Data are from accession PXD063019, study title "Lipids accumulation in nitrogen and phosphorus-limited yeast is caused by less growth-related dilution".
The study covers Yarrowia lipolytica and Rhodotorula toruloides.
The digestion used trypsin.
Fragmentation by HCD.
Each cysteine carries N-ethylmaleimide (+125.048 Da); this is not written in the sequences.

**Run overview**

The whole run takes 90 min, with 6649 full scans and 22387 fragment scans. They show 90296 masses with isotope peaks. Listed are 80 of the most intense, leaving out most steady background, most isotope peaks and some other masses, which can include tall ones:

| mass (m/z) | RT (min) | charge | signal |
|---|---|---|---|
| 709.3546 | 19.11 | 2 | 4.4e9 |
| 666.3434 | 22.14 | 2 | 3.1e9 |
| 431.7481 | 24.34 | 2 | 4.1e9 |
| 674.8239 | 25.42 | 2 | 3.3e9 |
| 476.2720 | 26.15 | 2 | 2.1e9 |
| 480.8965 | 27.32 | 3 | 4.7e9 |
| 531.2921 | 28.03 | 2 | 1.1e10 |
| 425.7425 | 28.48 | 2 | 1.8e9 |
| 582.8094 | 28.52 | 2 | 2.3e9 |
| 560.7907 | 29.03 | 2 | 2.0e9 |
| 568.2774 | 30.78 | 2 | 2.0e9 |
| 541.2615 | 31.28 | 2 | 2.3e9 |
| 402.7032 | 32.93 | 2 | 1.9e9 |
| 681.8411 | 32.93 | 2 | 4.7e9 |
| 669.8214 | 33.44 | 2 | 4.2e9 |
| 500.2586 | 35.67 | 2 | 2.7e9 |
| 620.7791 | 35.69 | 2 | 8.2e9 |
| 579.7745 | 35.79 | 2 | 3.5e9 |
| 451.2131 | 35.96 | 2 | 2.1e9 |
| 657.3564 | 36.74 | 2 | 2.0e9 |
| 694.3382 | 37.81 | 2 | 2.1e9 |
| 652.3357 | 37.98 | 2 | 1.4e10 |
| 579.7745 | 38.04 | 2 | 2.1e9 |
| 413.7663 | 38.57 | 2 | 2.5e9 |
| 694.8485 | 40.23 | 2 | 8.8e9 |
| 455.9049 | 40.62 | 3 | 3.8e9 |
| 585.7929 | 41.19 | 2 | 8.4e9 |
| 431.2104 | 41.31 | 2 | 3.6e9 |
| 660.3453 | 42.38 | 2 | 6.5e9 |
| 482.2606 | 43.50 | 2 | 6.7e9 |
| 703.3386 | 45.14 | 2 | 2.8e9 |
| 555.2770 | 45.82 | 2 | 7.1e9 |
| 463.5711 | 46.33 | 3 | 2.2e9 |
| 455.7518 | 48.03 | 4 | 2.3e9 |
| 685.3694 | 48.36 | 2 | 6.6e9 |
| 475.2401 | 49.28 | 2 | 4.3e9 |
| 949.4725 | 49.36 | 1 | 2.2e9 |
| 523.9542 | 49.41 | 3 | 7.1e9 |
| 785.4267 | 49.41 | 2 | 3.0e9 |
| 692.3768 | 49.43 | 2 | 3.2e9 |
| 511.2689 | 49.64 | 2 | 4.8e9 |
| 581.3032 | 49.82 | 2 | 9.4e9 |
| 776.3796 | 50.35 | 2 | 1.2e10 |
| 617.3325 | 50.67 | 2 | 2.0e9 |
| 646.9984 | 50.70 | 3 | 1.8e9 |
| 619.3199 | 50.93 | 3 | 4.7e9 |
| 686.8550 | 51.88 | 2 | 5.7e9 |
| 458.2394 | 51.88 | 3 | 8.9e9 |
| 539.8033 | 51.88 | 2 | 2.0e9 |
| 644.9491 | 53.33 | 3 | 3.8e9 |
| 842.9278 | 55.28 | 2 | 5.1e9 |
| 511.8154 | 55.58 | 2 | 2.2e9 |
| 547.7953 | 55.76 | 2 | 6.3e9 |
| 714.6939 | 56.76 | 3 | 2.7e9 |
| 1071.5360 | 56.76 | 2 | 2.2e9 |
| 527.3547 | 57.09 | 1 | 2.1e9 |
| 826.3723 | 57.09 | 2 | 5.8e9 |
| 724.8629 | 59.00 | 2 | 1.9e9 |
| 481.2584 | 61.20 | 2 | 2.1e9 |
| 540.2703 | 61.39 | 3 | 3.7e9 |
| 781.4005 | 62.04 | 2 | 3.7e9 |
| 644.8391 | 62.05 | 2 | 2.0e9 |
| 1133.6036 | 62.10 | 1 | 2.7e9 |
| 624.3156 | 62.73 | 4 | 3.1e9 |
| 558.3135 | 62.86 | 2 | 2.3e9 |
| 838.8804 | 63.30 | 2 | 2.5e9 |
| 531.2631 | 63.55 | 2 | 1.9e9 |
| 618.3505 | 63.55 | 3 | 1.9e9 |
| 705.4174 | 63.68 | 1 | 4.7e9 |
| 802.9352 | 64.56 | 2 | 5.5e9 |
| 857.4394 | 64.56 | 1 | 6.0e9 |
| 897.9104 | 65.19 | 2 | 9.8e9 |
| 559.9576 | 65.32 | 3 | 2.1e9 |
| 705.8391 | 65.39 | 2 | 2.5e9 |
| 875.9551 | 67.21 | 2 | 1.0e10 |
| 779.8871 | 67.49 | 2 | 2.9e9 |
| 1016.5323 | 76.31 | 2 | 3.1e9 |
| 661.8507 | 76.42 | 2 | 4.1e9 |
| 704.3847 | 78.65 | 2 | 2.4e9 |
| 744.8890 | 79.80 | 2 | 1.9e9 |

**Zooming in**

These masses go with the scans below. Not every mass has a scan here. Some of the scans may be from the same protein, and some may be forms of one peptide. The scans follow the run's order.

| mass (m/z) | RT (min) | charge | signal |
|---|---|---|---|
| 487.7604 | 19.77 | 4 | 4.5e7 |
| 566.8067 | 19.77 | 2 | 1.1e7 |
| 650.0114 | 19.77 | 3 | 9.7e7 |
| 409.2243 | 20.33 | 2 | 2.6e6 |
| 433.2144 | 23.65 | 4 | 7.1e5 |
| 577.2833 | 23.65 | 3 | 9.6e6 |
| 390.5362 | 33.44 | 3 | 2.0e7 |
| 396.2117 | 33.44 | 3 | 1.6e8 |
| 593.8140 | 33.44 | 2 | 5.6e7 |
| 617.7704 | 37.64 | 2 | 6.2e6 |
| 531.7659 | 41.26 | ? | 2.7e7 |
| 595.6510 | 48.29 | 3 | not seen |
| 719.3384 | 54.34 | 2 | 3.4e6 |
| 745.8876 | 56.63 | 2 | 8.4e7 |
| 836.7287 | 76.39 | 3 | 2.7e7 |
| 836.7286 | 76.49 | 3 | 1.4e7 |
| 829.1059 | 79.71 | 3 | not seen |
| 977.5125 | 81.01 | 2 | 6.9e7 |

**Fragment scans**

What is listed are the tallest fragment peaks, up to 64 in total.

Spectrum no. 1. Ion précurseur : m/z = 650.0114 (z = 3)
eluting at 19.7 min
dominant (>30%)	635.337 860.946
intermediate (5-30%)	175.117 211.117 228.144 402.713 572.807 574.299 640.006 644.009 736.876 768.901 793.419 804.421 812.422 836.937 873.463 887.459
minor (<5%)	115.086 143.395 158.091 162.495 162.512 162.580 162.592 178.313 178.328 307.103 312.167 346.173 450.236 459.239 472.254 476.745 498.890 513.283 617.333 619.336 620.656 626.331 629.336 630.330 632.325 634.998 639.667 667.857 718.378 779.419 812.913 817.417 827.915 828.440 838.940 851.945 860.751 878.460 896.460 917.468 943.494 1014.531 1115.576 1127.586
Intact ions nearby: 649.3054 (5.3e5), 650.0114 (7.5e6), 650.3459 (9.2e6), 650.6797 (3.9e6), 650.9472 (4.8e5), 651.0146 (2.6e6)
Marked peaks:
y17^2	860.946
b2-NH3	211.117
y8	804.421
parent-H2O^3	644.009
b11^2	572.807
b2	228.144
b18^2	887.459
y17^3	574.299
b17^2	836.937
b16^2	793.419
y1	175.117
y8^2	402.713
y16^2	812.422
b15^2	736.876
y15^2	768.901
y17-H2O^2	851.945
y18^3	626.331
y14^2	718.378
b9-H2O^2	450.236
b9	917.468
y13^2	667.857
y1-NH3	158.091
b11-NH3	1127.586
y3-NH3	346.173
b18-H2O^2	878.460
y11-NH3	1115.576
y10-NH3	1014.531
y12^2	617.333
y9-NH3	943.494
y9-NH3^2	472.254
b5	513.283
b9^2	459.239
Best candidate: ARPSTTTTTARPGSSLSTR
Match confidence: 99%

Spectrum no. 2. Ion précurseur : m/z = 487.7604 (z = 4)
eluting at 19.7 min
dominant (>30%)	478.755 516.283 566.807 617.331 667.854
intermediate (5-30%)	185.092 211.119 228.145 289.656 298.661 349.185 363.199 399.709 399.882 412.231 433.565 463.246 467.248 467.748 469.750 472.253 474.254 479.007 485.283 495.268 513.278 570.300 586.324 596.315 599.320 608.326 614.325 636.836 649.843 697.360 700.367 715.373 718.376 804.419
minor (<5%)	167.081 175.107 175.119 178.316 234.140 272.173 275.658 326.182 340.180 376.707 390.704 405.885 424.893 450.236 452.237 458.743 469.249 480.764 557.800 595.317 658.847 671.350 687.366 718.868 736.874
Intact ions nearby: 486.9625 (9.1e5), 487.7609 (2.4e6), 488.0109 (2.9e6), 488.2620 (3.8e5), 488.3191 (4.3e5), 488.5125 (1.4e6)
Same neutral mass as scan 1, in a different charge state and at about the same time. Recurring here: that scan's b2, b5, b15^2, y1, y8, y12^2, y13^2 and y14^2.
Marked peaks:
y12^2	617.331
y11^2	566.807
y13^2	667.854
y10^2	516.283
b13^2	649.843
b5	513.278
b6-H2O	596.315
b6	614.325
b13^3	433.565
b5-H2O	495.268
b7-H2O^2	349.185
y8	804.419
b6-H2O^2	298.661
y3	363.199
b7	715.373
b2-NH3	211.119
b7-H2O	697.360
y9-NH3^2	472.253
b8-H2O^2	399.709
b2	228.145
y12-H2O^2	608.326
internal PS	185.092
b4	412.231
a5	485.283
y14^2	718.376
y11-H2O^2	557.800
y13-H2O^2	658.847
b15^2	736.874
y1	175.119
y9^2	480.764
b9-H2O^2	450.236
internal PS-H2O	167.081
Best candidate: ARPSTTTTTARPGSSLSTR
Match confidence: 99%

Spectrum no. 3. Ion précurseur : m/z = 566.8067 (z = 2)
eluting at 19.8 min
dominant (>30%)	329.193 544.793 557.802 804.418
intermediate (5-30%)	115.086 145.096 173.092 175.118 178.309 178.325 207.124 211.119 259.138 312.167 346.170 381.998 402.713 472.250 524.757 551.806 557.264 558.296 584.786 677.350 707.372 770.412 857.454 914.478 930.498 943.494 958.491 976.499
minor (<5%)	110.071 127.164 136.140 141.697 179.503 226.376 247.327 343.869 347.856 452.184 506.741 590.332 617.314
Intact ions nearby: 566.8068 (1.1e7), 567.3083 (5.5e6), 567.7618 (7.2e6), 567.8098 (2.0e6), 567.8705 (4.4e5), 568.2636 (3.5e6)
Against scan 1, this peptide measures about 815.41 Da lighter. The two peak together, so the shorter may have broken off the longer in the ion source. Recurring here: that scan's y1, y8 and y8^2.
Marked peaks:
y8	804.418
b3	329.193
parent-H2O^2	557.802
y1	175.118
b8	770.412
y9-NH3^2	472.250
b10	958.491
b2	173.092
parent-NH3^2	558.296
y8^2	402.713
a2	145.096
b3-NH3	312.167
y2-NH3	259.138
a10	930.498
y9-NH3	943.494
y7	707.372
y3-NH3	346.170
Best candidate: TARPGSSLSTR
Match confidence: 99%

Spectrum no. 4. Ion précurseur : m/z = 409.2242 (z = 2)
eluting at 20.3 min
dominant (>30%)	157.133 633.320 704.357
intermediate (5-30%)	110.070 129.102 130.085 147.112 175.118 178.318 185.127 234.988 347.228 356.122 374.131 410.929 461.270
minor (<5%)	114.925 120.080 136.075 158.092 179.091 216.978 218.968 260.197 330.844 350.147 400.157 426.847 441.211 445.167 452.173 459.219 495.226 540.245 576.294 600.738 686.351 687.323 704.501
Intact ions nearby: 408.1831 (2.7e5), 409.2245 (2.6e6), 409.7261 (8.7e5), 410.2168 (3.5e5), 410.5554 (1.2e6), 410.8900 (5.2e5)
Marked peaks:
y7	704.357
y6	633.320
a2	157.133
b2	185.127
y4	461.270
y1	147.112
internal GDNS	374.131
y1-H2O	129.102
y3	347.228
y1-NH3	130.085
y7-H2O	686.351
y2	260.197
y5	576.294
y7-NH3	687.323
b6-H2O	540.245
Best candidate: LAGDNSLK
Match confidence: 99%

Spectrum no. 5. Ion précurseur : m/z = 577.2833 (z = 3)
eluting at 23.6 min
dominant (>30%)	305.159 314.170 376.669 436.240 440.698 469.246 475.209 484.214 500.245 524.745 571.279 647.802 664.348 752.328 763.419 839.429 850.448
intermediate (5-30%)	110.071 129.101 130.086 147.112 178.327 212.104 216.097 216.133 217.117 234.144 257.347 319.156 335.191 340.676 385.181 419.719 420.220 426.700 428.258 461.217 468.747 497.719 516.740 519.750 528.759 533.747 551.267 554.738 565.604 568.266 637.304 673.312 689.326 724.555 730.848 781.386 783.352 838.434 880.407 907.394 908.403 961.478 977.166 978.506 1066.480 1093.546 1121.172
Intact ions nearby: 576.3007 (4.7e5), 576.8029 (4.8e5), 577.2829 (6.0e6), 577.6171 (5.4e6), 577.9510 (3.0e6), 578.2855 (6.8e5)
Marked peaks:
b6^2	376.669
b7^2	440.698
parent-H2O^3	571.279
b8^2	484.214
y6	664.348
b8-H2O^2	475.209
y8	850.448
b11^2	647.802
b9-H2O^2	524.745
b6	752.328
y4	436.240
y7	763.419
b4	500.245
b5^2	319.156
y5	551.267
b5	637.304
y2	234.144
b9^2	533.747
y1-H2O	129.101
y9	978.506
y1	147.112
imm(H)	110.071
y12^2	673.312
b12-H2O^2	689.326
y9-NH3	961.478
internal QS	216.097
y2-NH3	217.117
b9	1066.480
y3	335.191
y1-NH3	130.086
y2-H2O	216.133
Best candidate: LRDDHDQSVIDTTSK
Match confidence: 99%

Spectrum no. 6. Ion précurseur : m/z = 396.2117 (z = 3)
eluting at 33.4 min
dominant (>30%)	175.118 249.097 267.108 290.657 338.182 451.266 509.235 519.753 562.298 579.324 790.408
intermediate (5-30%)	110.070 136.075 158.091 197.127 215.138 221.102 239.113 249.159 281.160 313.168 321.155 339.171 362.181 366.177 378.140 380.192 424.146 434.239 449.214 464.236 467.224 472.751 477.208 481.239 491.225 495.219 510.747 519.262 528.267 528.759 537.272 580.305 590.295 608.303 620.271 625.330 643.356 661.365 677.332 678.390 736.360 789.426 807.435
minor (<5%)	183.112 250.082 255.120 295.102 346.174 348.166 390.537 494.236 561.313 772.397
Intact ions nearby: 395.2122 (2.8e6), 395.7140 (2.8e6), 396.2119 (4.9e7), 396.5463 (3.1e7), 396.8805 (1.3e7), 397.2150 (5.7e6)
Marked peaks:
y3	451.266
y2	338.182
y4-NH3	562.298
internal EH	267.108
b4	509.235
y4	579.324
y1	175.118
internal EH-H2O	249.097
y6-NH3	790.408
b3	380.192
b5	608.303
y6	807.435
imm(H)	110.070
imm(Y)	136.075
y2-NH3	321.155
y8-NH3^2	528.759
y7-NH3^2	464.236
y8-H2O^2	528.267
y5	678.390
y7^2	472.751
b6	736.360
y5-NH3	661.365
a5	580.305
a4	481.239
y3-NH3	434.239
internal EH-CO	239.113
y1-NH3	158.091
a2	215.138
b4-H2O	491.225
b3-H2O	362.181
internal HEV	366.177
y8^2	537.272
b5-H2O	590.295
internal EHEV	495.219
y6-H2O	789.426
internal HEV-H2O	348.166
b4^2	255.120
parent-NH3^3	390.537
internal HEVQ	494.236
y4-H2O	561.313
Best candidate: LEHEVQLYR
Match confidence: 99%

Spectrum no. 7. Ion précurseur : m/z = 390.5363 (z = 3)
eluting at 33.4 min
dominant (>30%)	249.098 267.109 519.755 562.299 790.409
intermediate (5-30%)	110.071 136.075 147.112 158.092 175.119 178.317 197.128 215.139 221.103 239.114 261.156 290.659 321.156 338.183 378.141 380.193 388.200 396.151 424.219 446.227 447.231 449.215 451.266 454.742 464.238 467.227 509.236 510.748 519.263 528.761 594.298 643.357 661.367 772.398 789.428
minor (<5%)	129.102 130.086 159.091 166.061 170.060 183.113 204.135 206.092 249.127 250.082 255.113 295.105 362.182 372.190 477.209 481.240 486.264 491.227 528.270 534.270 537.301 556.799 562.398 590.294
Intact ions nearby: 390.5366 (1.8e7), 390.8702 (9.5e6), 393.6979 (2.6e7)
Relative to scan 6, the neutral mass is about 17.03 Da lighter. Shared peaks include scan 6's b3, b4, y1, y2 and y3. Shifted by that mass, divided by the ion's charge: scan 6's y4 to 562.299, y5 to 661.367, y6 to 790.409, y7^2 to 464.238, y8^2 to 528.761.
Marked peaks:
y4	562.299
y6	790.409
internal EH-H2O	249.098
y8-H2O^2	519.755
internal EH	267.109
y7^2	464.238
imm(Y)	136.075
y1	175.119
y2	338.183
imm(H)	110.071
y5	661.367
b3	380.193
internal EHE-H2O	378.141
y8^2	528.761
b4	509.236
internal EHE	396.151
y2-NH3	321.156
y6-H2O	772.398
y1-NH3	158.092
a2	215.139
y3	451.266
internal EH-CO	239.114
a4	481.240
b4-H2O	491.227
b5-H2O	590.294
b3-H2O	362.182
internal HEVQ[Ammonia-loss]	477.209
Best candidate: LEHEVQ[Ammonia-loss]LYR
Match confidence: 75%

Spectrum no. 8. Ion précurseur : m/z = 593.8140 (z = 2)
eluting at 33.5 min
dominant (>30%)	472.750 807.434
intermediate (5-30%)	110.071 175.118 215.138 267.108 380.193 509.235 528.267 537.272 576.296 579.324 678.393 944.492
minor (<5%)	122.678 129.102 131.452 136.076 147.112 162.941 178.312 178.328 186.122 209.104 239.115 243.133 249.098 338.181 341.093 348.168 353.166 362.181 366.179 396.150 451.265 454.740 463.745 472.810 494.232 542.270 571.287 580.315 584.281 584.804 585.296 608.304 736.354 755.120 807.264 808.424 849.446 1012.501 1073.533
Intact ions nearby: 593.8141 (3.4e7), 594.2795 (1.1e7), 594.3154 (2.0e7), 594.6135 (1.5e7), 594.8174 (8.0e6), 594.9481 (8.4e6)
The same neutral mass as scan 6, in a different charge state and at about the same time. Shared peaks include scan 6's y1, y2, y3, y4, y5, y6, y7^2 and y8^2.
Marked peaks:
y7^2	472.750
y6	807.434
y5	678.393
y7	944.492
imm(H)	110.071
y4	579.324
internal EH	267.108
b3	380.193
y8^2	537.272
y8-H2O^2	528.267
b4	509.235
y1	175.118
a2	215.138
parent-H2O^2	584.804
internal EH-H2O	249.098
b5	608.304
y3	451.265
b2	243.133
y8	1073.533
imm(Y)	136.076
b3-H2O	362.181
y2	338.181
internal EHE	396.150
y7-H2O^2	463.745
b7	849.446
b6	736.354
internal HEV	366.179
parent-NH3^2	585.296
internal HEVQ	494.232
internal EH-CO	239.115
internal HEV-H2O	348.168
b8	1012.501
Best candidate: LEHEVQLYR
Match confidence: 99%

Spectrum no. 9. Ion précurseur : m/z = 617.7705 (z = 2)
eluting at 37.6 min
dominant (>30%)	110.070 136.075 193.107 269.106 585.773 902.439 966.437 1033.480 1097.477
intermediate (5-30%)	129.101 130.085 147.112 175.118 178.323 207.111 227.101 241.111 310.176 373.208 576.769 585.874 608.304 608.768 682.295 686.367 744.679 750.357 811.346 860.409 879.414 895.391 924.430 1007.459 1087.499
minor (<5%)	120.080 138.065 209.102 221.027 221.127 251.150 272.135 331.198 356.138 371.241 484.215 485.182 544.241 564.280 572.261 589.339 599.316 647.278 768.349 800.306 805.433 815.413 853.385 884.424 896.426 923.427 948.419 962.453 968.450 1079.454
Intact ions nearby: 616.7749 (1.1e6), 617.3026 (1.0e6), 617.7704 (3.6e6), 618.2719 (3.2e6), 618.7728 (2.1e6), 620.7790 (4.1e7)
Marked peaks:
parent-CH4SO^2	585.773
y7	966.437
y7-CH4SO	902.439
b2	269.106
imm(H)	110.070
y8	1097.477
y8-CH4SO	1033.480
parent-H2O^2	608.768
a2	241.111
y1	175.118
y6	879.414
y5	750.357
b7-H2O	895.391
y8-H2O	1079.454
b6	800.306
y7-H2O	948.419
y3-CH4SO	371.241
y4	564.280
b4	485.182
b3	356.138
Best candidate: HMSEWELM[Oxidation]R
Match confidence: 99%

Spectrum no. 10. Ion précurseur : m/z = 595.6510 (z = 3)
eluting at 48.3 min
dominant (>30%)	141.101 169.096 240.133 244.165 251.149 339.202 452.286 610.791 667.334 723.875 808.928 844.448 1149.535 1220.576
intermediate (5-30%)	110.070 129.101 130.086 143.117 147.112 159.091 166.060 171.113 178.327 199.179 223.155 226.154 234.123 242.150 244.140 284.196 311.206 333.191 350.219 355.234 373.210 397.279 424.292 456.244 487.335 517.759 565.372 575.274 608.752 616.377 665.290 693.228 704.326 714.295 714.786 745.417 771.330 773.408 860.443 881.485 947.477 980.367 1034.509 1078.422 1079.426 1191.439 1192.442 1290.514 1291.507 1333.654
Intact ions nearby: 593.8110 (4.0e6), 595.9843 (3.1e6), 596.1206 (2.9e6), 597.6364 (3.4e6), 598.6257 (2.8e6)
Marked peaks:
y15^2	808.928
y13^2	723.875
y11	1220.576
b3	240.133
y12^2	667.334
y16^2	844.448
y11^2	610.791
b5	452.286
y10	1149.535
b2	169.096
b4	339.202
a2	141.101
y14^2	773.408
y9	1034.509
a4	311.206
y1	147.112
y9^2	517.759
y10^2	575.274
y6	745.417
y8	947.477
y7	860.443
y12	1333.654
b6	565.372
y1-H2O	129.101
y4	487.335
y5	616.377
internal AVL	284.196
internal AAVL	355.234
a5	424.292
internal AAV	242.150
y1-NH3	130.086
internal AV	171.113
y6^2	373.210
internal AVLI	397.279
internal AV-CO	143.117
Best candidate: PAAVLIADSSDEEALRK
Match confidence: 99%

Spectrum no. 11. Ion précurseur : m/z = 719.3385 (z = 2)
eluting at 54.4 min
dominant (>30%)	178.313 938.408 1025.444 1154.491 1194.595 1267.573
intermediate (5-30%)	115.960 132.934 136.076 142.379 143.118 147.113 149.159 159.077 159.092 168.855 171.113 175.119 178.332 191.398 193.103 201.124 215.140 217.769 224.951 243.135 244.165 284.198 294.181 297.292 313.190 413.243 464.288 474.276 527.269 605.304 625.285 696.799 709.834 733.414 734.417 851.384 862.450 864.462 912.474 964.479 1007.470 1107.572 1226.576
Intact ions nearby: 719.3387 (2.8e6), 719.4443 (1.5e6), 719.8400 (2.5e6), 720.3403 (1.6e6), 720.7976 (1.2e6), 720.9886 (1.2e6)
Marked peaks:
y9	1025.444
y10	1154.491
y8	938.408
y11	1267.573
internal IE-CO	215.140
a2	143.118
internal IE	243.135
b2	171.113
y7	851.384
y5	605.304
y11-H2O^2	625.285
b3	284.198
y4	474.276
b4	413.243
y1	175.119
Best candidate: AVIESSMDMVAER
Match confidence: 99%

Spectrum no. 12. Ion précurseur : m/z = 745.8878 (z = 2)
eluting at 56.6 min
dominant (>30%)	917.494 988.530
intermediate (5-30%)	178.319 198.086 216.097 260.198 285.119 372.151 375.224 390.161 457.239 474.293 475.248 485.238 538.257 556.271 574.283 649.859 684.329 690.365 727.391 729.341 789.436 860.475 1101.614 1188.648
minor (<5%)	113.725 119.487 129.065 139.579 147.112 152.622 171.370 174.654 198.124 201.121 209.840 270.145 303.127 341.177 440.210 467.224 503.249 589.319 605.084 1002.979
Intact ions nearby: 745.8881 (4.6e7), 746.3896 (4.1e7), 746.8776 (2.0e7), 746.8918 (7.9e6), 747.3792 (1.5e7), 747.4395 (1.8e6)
Marked peaks:
y10	988.530
y9	917.494
y12	1188.648
y11	1101.614
y6	690.365
y7	789.436
b4-H2O	372.151
y8	860.475
b4	390.161
b5-H2O	485.238
y4	474.293
y3	375.224
b6	574.283
y2	260.198
b8-H2O	684.329
b6-H2O	556.271
internal SQ	216.097
internal SQ-H2O	198.086
a5	475.248
b3-H2O	285.119
b3	303.127
b5	503.249
y5	589.319
y1	147.112
internal AG	129.065
Best candidate: SSQSLAGAVTDVDIK
Match confidence: 99%

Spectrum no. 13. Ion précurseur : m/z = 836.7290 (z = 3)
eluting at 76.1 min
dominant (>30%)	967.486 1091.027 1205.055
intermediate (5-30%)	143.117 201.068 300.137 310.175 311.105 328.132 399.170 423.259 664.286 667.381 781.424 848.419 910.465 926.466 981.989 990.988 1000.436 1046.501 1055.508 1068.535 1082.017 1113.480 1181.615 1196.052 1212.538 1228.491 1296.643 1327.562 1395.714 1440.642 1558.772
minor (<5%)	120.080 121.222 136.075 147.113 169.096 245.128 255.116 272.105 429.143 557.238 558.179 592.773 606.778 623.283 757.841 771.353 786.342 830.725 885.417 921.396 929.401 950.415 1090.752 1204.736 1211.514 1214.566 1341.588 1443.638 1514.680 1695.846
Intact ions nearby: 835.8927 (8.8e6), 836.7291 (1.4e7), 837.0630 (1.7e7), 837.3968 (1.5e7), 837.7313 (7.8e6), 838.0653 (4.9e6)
Marked peaks:
y19^2	1091.027
y20^2	1205.055
y8	967.486
a2	300.137
b2	328.132
y9	1068.535
y5	667.381
y11	1296.643
y2	310.175
y18^2	1055.508
y14^2	848.419
y17^2	990.988
y16^2	926.466
b11^2	664.286
y6	781.424
b11	1327.562
y12	1395.714
y10	1181.615
y13	1558.772
y19-H2O^2	1082.017
y7	910.465
y18-H2O^2	1046.501
y20-H2O^2	1196.052
b10	1212.538
b3	399.170
y3	423.259
b12	1440.642
y17-H2O^2	981.989
internal CAE	429.143
b9^2	557.238
b13^2	771.353
parent-H2O^3	830.725
b16^2	921.396
imm(F)	120.080
y14	1695.846
y1	147.113
internal PF	245.128
imm(Y)	136.075
Best candidate: VCAEEGVHYVDLTGENPFIYK
Match confidence: 99%

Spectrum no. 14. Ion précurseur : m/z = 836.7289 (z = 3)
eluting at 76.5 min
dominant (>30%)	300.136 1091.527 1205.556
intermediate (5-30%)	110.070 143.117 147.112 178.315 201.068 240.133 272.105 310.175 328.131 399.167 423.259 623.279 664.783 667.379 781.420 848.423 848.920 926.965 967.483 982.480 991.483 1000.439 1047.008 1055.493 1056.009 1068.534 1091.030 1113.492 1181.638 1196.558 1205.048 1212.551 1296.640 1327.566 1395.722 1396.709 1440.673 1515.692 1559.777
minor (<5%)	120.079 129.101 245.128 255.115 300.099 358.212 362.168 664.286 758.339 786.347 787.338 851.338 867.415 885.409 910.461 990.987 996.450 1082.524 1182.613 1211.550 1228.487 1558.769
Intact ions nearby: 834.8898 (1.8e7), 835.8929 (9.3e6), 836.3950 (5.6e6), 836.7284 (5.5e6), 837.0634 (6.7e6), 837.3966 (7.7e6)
The same precursor as scan 13 and at about the same time. Shared peaks include scan 13's y11, y12, y13, y14^2, y17^2, y18^2, y19^2 and y20^2.
Marked peaks:
a2	300.136
b2	328.131
y19^2	1091.030
y8	967.483
y9	1068.534
y2	310.175
y5	667.379
y11	1296.640
y14^2 13C	848.920
y6	781.420
b11	1327.566
y20^2	1205.048
y12	1395.722
y17^2 13C	991.483
y10	1181.638
internal CA-CO	272.105
y18-NH3^2	1047.008
y1	147.112
imm(H)	110.070
y20-NH3^2	1196.558
b11^2 13C	664.783
b10	1212.551
y17-NH3^2	982.480
b3	399.167
y14^2	848.423
y18^2	1055.493
y3	423.259
y17^2	990.987
y13	1558.769
imm(F)	120.079
y19-NH3^2	1082.524
internal PF	245.128
y1-H2O	129.101
internal CA	300.099
b11^2	664.286
internal PFI	358.212
y7	910.461
Best candidate: VCAEEGVHYVDLTGENPFIYK
Match confidence: 99%

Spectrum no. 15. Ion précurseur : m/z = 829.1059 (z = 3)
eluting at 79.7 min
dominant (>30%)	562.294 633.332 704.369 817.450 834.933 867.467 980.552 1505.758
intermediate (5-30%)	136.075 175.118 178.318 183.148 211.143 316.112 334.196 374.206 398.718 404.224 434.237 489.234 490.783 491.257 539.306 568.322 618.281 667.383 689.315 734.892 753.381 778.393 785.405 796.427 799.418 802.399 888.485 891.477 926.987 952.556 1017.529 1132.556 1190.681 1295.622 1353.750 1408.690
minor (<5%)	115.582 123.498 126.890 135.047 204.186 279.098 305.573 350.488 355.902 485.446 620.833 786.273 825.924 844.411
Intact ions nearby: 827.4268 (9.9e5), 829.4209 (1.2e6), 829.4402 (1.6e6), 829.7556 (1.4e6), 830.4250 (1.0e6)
Marked peaks:
b10	980.552
y7	704.369
y14	1505.758
b9	867.467
y6	633.332
y8	817.450
y5	562.294
b16^2	834.933
y11	1132.556
y4	491.257
b9^2	434.237
y14^2	753.381
y12	1295.622
b15^2	799.418
b12	1190.681
internal PLYD	489.234
y9	888.485
b8^2	398.718
b8	796.427
a10	952.556
internal PLYDEA	689.315
b7	667.383
b6	568.322
internal LP-CO	183.148
y3	404.224
b11^2	539.306
b18^2	926.987
internal LP	211.143
b17^2	891.477
y10	1017.529
b10^2	490.783
b14^2	734.892
b13	1353.750
b7^2	334.196
y13	1408.690
y1	175.118
imm(Y)	136.075
internal DEA	316.112
internal PLY	374.206
internal YD	279.098
b16-H2O^2	825.924
Best candidate: RVSGPAVEALPLYDEAIAAASTQR
Match confidence: 99%

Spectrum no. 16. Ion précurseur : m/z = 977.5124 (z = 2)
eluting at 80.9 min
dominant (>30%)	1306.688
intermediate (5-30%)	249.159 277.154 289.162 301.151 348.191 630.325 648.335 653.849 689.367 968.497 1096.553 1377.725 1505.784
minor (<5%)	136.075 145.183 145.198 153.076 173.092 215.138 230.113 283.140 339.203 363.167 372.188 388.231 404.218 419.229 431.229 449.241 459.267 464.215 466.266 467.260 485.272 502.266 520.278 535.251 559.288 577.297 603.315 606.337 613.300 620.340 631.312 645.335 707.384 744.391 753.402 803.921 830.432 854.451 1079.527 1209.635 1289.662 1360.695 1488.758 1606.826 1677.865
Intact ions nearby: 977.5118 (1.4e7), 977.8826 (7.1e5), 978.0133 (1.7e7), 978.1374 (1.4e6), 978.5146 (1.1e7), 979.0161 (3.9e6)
Marked peaks:
y12	1306.688
y13	1377.725
y3	289.162
y9	968.497
y12^2	653.849
b6	648.335
b2	277.154
b6-H2O	630.325
y14	1505.784
a2	249.159
y10	1096.553
b3	348.191
y13^2	689.367
internal ATQ	301.151
internal ATQA	372.188
y7	707.384
y5	459.267
y15	1606.826
y8	854.451
y6	606.337
y4	388.231
b4-H2O	431.229
b5	577.297
internal TQ	230.113
b5-H2O	559.288
imm(Y)	136.075
y12-NH3	1289.662
y11	1209.635
b4	449.241
y14-NH3	1488.758
y16	1677.865
a6	620.340
b6-NH3	631.312
internal ATQ-H2O	283.140
y14-H2O^2	744.391
internal AT	173.092
y15^2	803.921
internal PLQ	339.203
internal TFAV	419.229
internal NFT	363.167
y16-H2O^2	830.432
y10-NH3	1079.527
y13-NH3	1360.695
y12-NH3^2	645.335
y14^2	753.402
Best candidate: YLATQAPLQNFTFAVGGR
Match confidence: 99%

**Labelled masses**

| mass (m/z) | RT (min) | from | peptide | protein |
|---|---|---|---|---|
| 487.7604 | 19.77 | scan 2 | ARPSTTTTTARPGSSLSTR | BY PROTMAP: gi|647401328|emb|CDR47500.1| RHTO0S14e04324g1_1 [Rhodosporidium toruloides] (A0A0K3CAS6) |
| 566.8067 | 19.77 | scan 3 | TARPGSSLSTR | BY PROTMAP: gi|647401328|emb|CDR47500.1| RHTO0S14e04324g1_1 [Rhodosporidium toruloides] (A0A0K3CAS6) |
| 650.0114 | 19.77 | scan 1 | ARPSTTTTTARPGSSLSTR | BY PROTMAP: gi|647401328|emb|CDR47500.1| RHTO0S14e04324g1_1 [Rhodosporidium toruloides] (A0A0K3CAS6) |
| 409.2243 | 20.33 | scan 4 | LAGDNSLK | BY PROTMAP: gi|647401328|emb|CDR47500.1| RHTO0S14e04324g1_1 [Rhodosporidium toruloides] (A0A0K3CAS6) |
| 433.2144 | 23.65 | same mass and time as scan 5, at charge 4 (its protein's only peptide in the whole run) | LRDDHDQSVIDTTSK | P-type phospholipid transporter (A0A0K3CL41) (rests on one peptide) |
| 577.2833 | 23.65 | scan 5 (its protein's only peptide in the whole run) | LRDDHDQSVIDTTSK | P-type phospholipid transporter (A0A0K3CL41) (rests on one peptide) |
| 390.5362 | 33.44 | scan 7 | LEHEVQ[Ammonia-loss]LYR (uncertain) | BY PROTMAP: gi|647401328|emb|CDR47500.1| RHTO0S14e04324g1_1 [Rhodosporidium toruloides] (A0A0K3CAS6), if the peptide is right |
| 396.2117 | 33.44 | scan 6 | LEHEVQLYR | BY PROTMAP: gi|647401328|emb|CDR47500.1| RHTO0S14e04324g1_1 [Rhodosporidium toruloides] (A0A0K3CAS6) |
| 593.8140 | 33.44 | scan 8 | LEHEVQLYR | BY PROTMAP: gi|647401328|emb|CDR47500.1| RHTO0S14e04324g1_1 [Rhodosporidium toruloides] (A0A0K3CAS6) |
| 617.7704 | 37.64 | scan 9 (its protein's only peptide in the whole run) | HMSEWELM[Oxidation]R | BY PROTMAP: gi|472584306|gb|EMS21900.1| diamine N-acetyltransferase [Rhodosporidium toruloides NP11] gi|647395360|emb|CDR36702.1| RHTO0S02e05798g1_1 [Rhodosporidium toruloides] (A0A0K3CIX0) (rests on one peptide) |
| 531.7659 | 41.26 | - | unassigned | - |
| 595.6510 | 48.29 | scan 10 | PAAVLIADSSDEEALRK | Saccharopine dehydrogenase NADP binding domain-containing protein (A0A0K3CK17) |
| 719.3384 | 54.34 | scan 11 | AVIESSMDMVAER | histidine kinase (A0A0K3CGS6) |
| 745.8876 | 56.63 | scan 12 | SSQSLAGAVTDVDIK | BY PROTMAP: gi|647401328|emb|CDR47500.1| RHTO0S14e04324g1_1 [Rhodosporidium toruloides] (A0A0K3CAS6) |
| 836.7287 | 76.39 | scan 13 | VCAEEGVHYVDLTGENPFIYK | Saccharopine dehydrogenase NADP binding domain-containing protein (A0A0K3CK17) |
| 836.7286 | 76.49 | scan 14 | VCAEEGVHYVDLTGENPFIYK | Saccharopine dehydrogenase NADP binding domain-containing protein (A0A0K3CK17) |
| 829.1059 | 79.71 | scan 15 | RVSGPAVEALPLYDEAIAAASTQR | histidine kinase (A0A0K3CGS6) |
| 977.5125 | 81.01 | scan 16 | YLATQAPLQNFTFAVGGR | Saccharopine dehydrogenase NADP binding domain-containing protein (A0A0K3CK17) |

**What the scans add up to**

- Scans 1, 2, 3, 4, 6, 8 and 12: 5 peptides of BY PROTMAP: gi|647401328|emb|CDR47500.1| RHTO0S14e04324g1_1 [Rhodosporidium toruloides] (FGENESH: predicted gene_2.675, A0A0K3CAS6). These scans cover residues 301-319, 774-781, 938-952 and 983-991 of its 995 residues. Scan 7 may belong here too.
- Scans 10, 13, 14 and 16: 3 peptides of Saccharopine dehydrogenase NADP binding domain-containing protein (FGENESH: predicted gene_9.234, A0A0K3CK17). These scans cover residues 25-42, 58-74 and 99-119 of its 422 residues.
- Scans 11 and 15: 2 peptides of histidine kinase (FGENESH: predicted gene_7.419, A0A0K3CGS6). These scans cover residues 1563-1586 and 2068-2080 of its 2650 residues.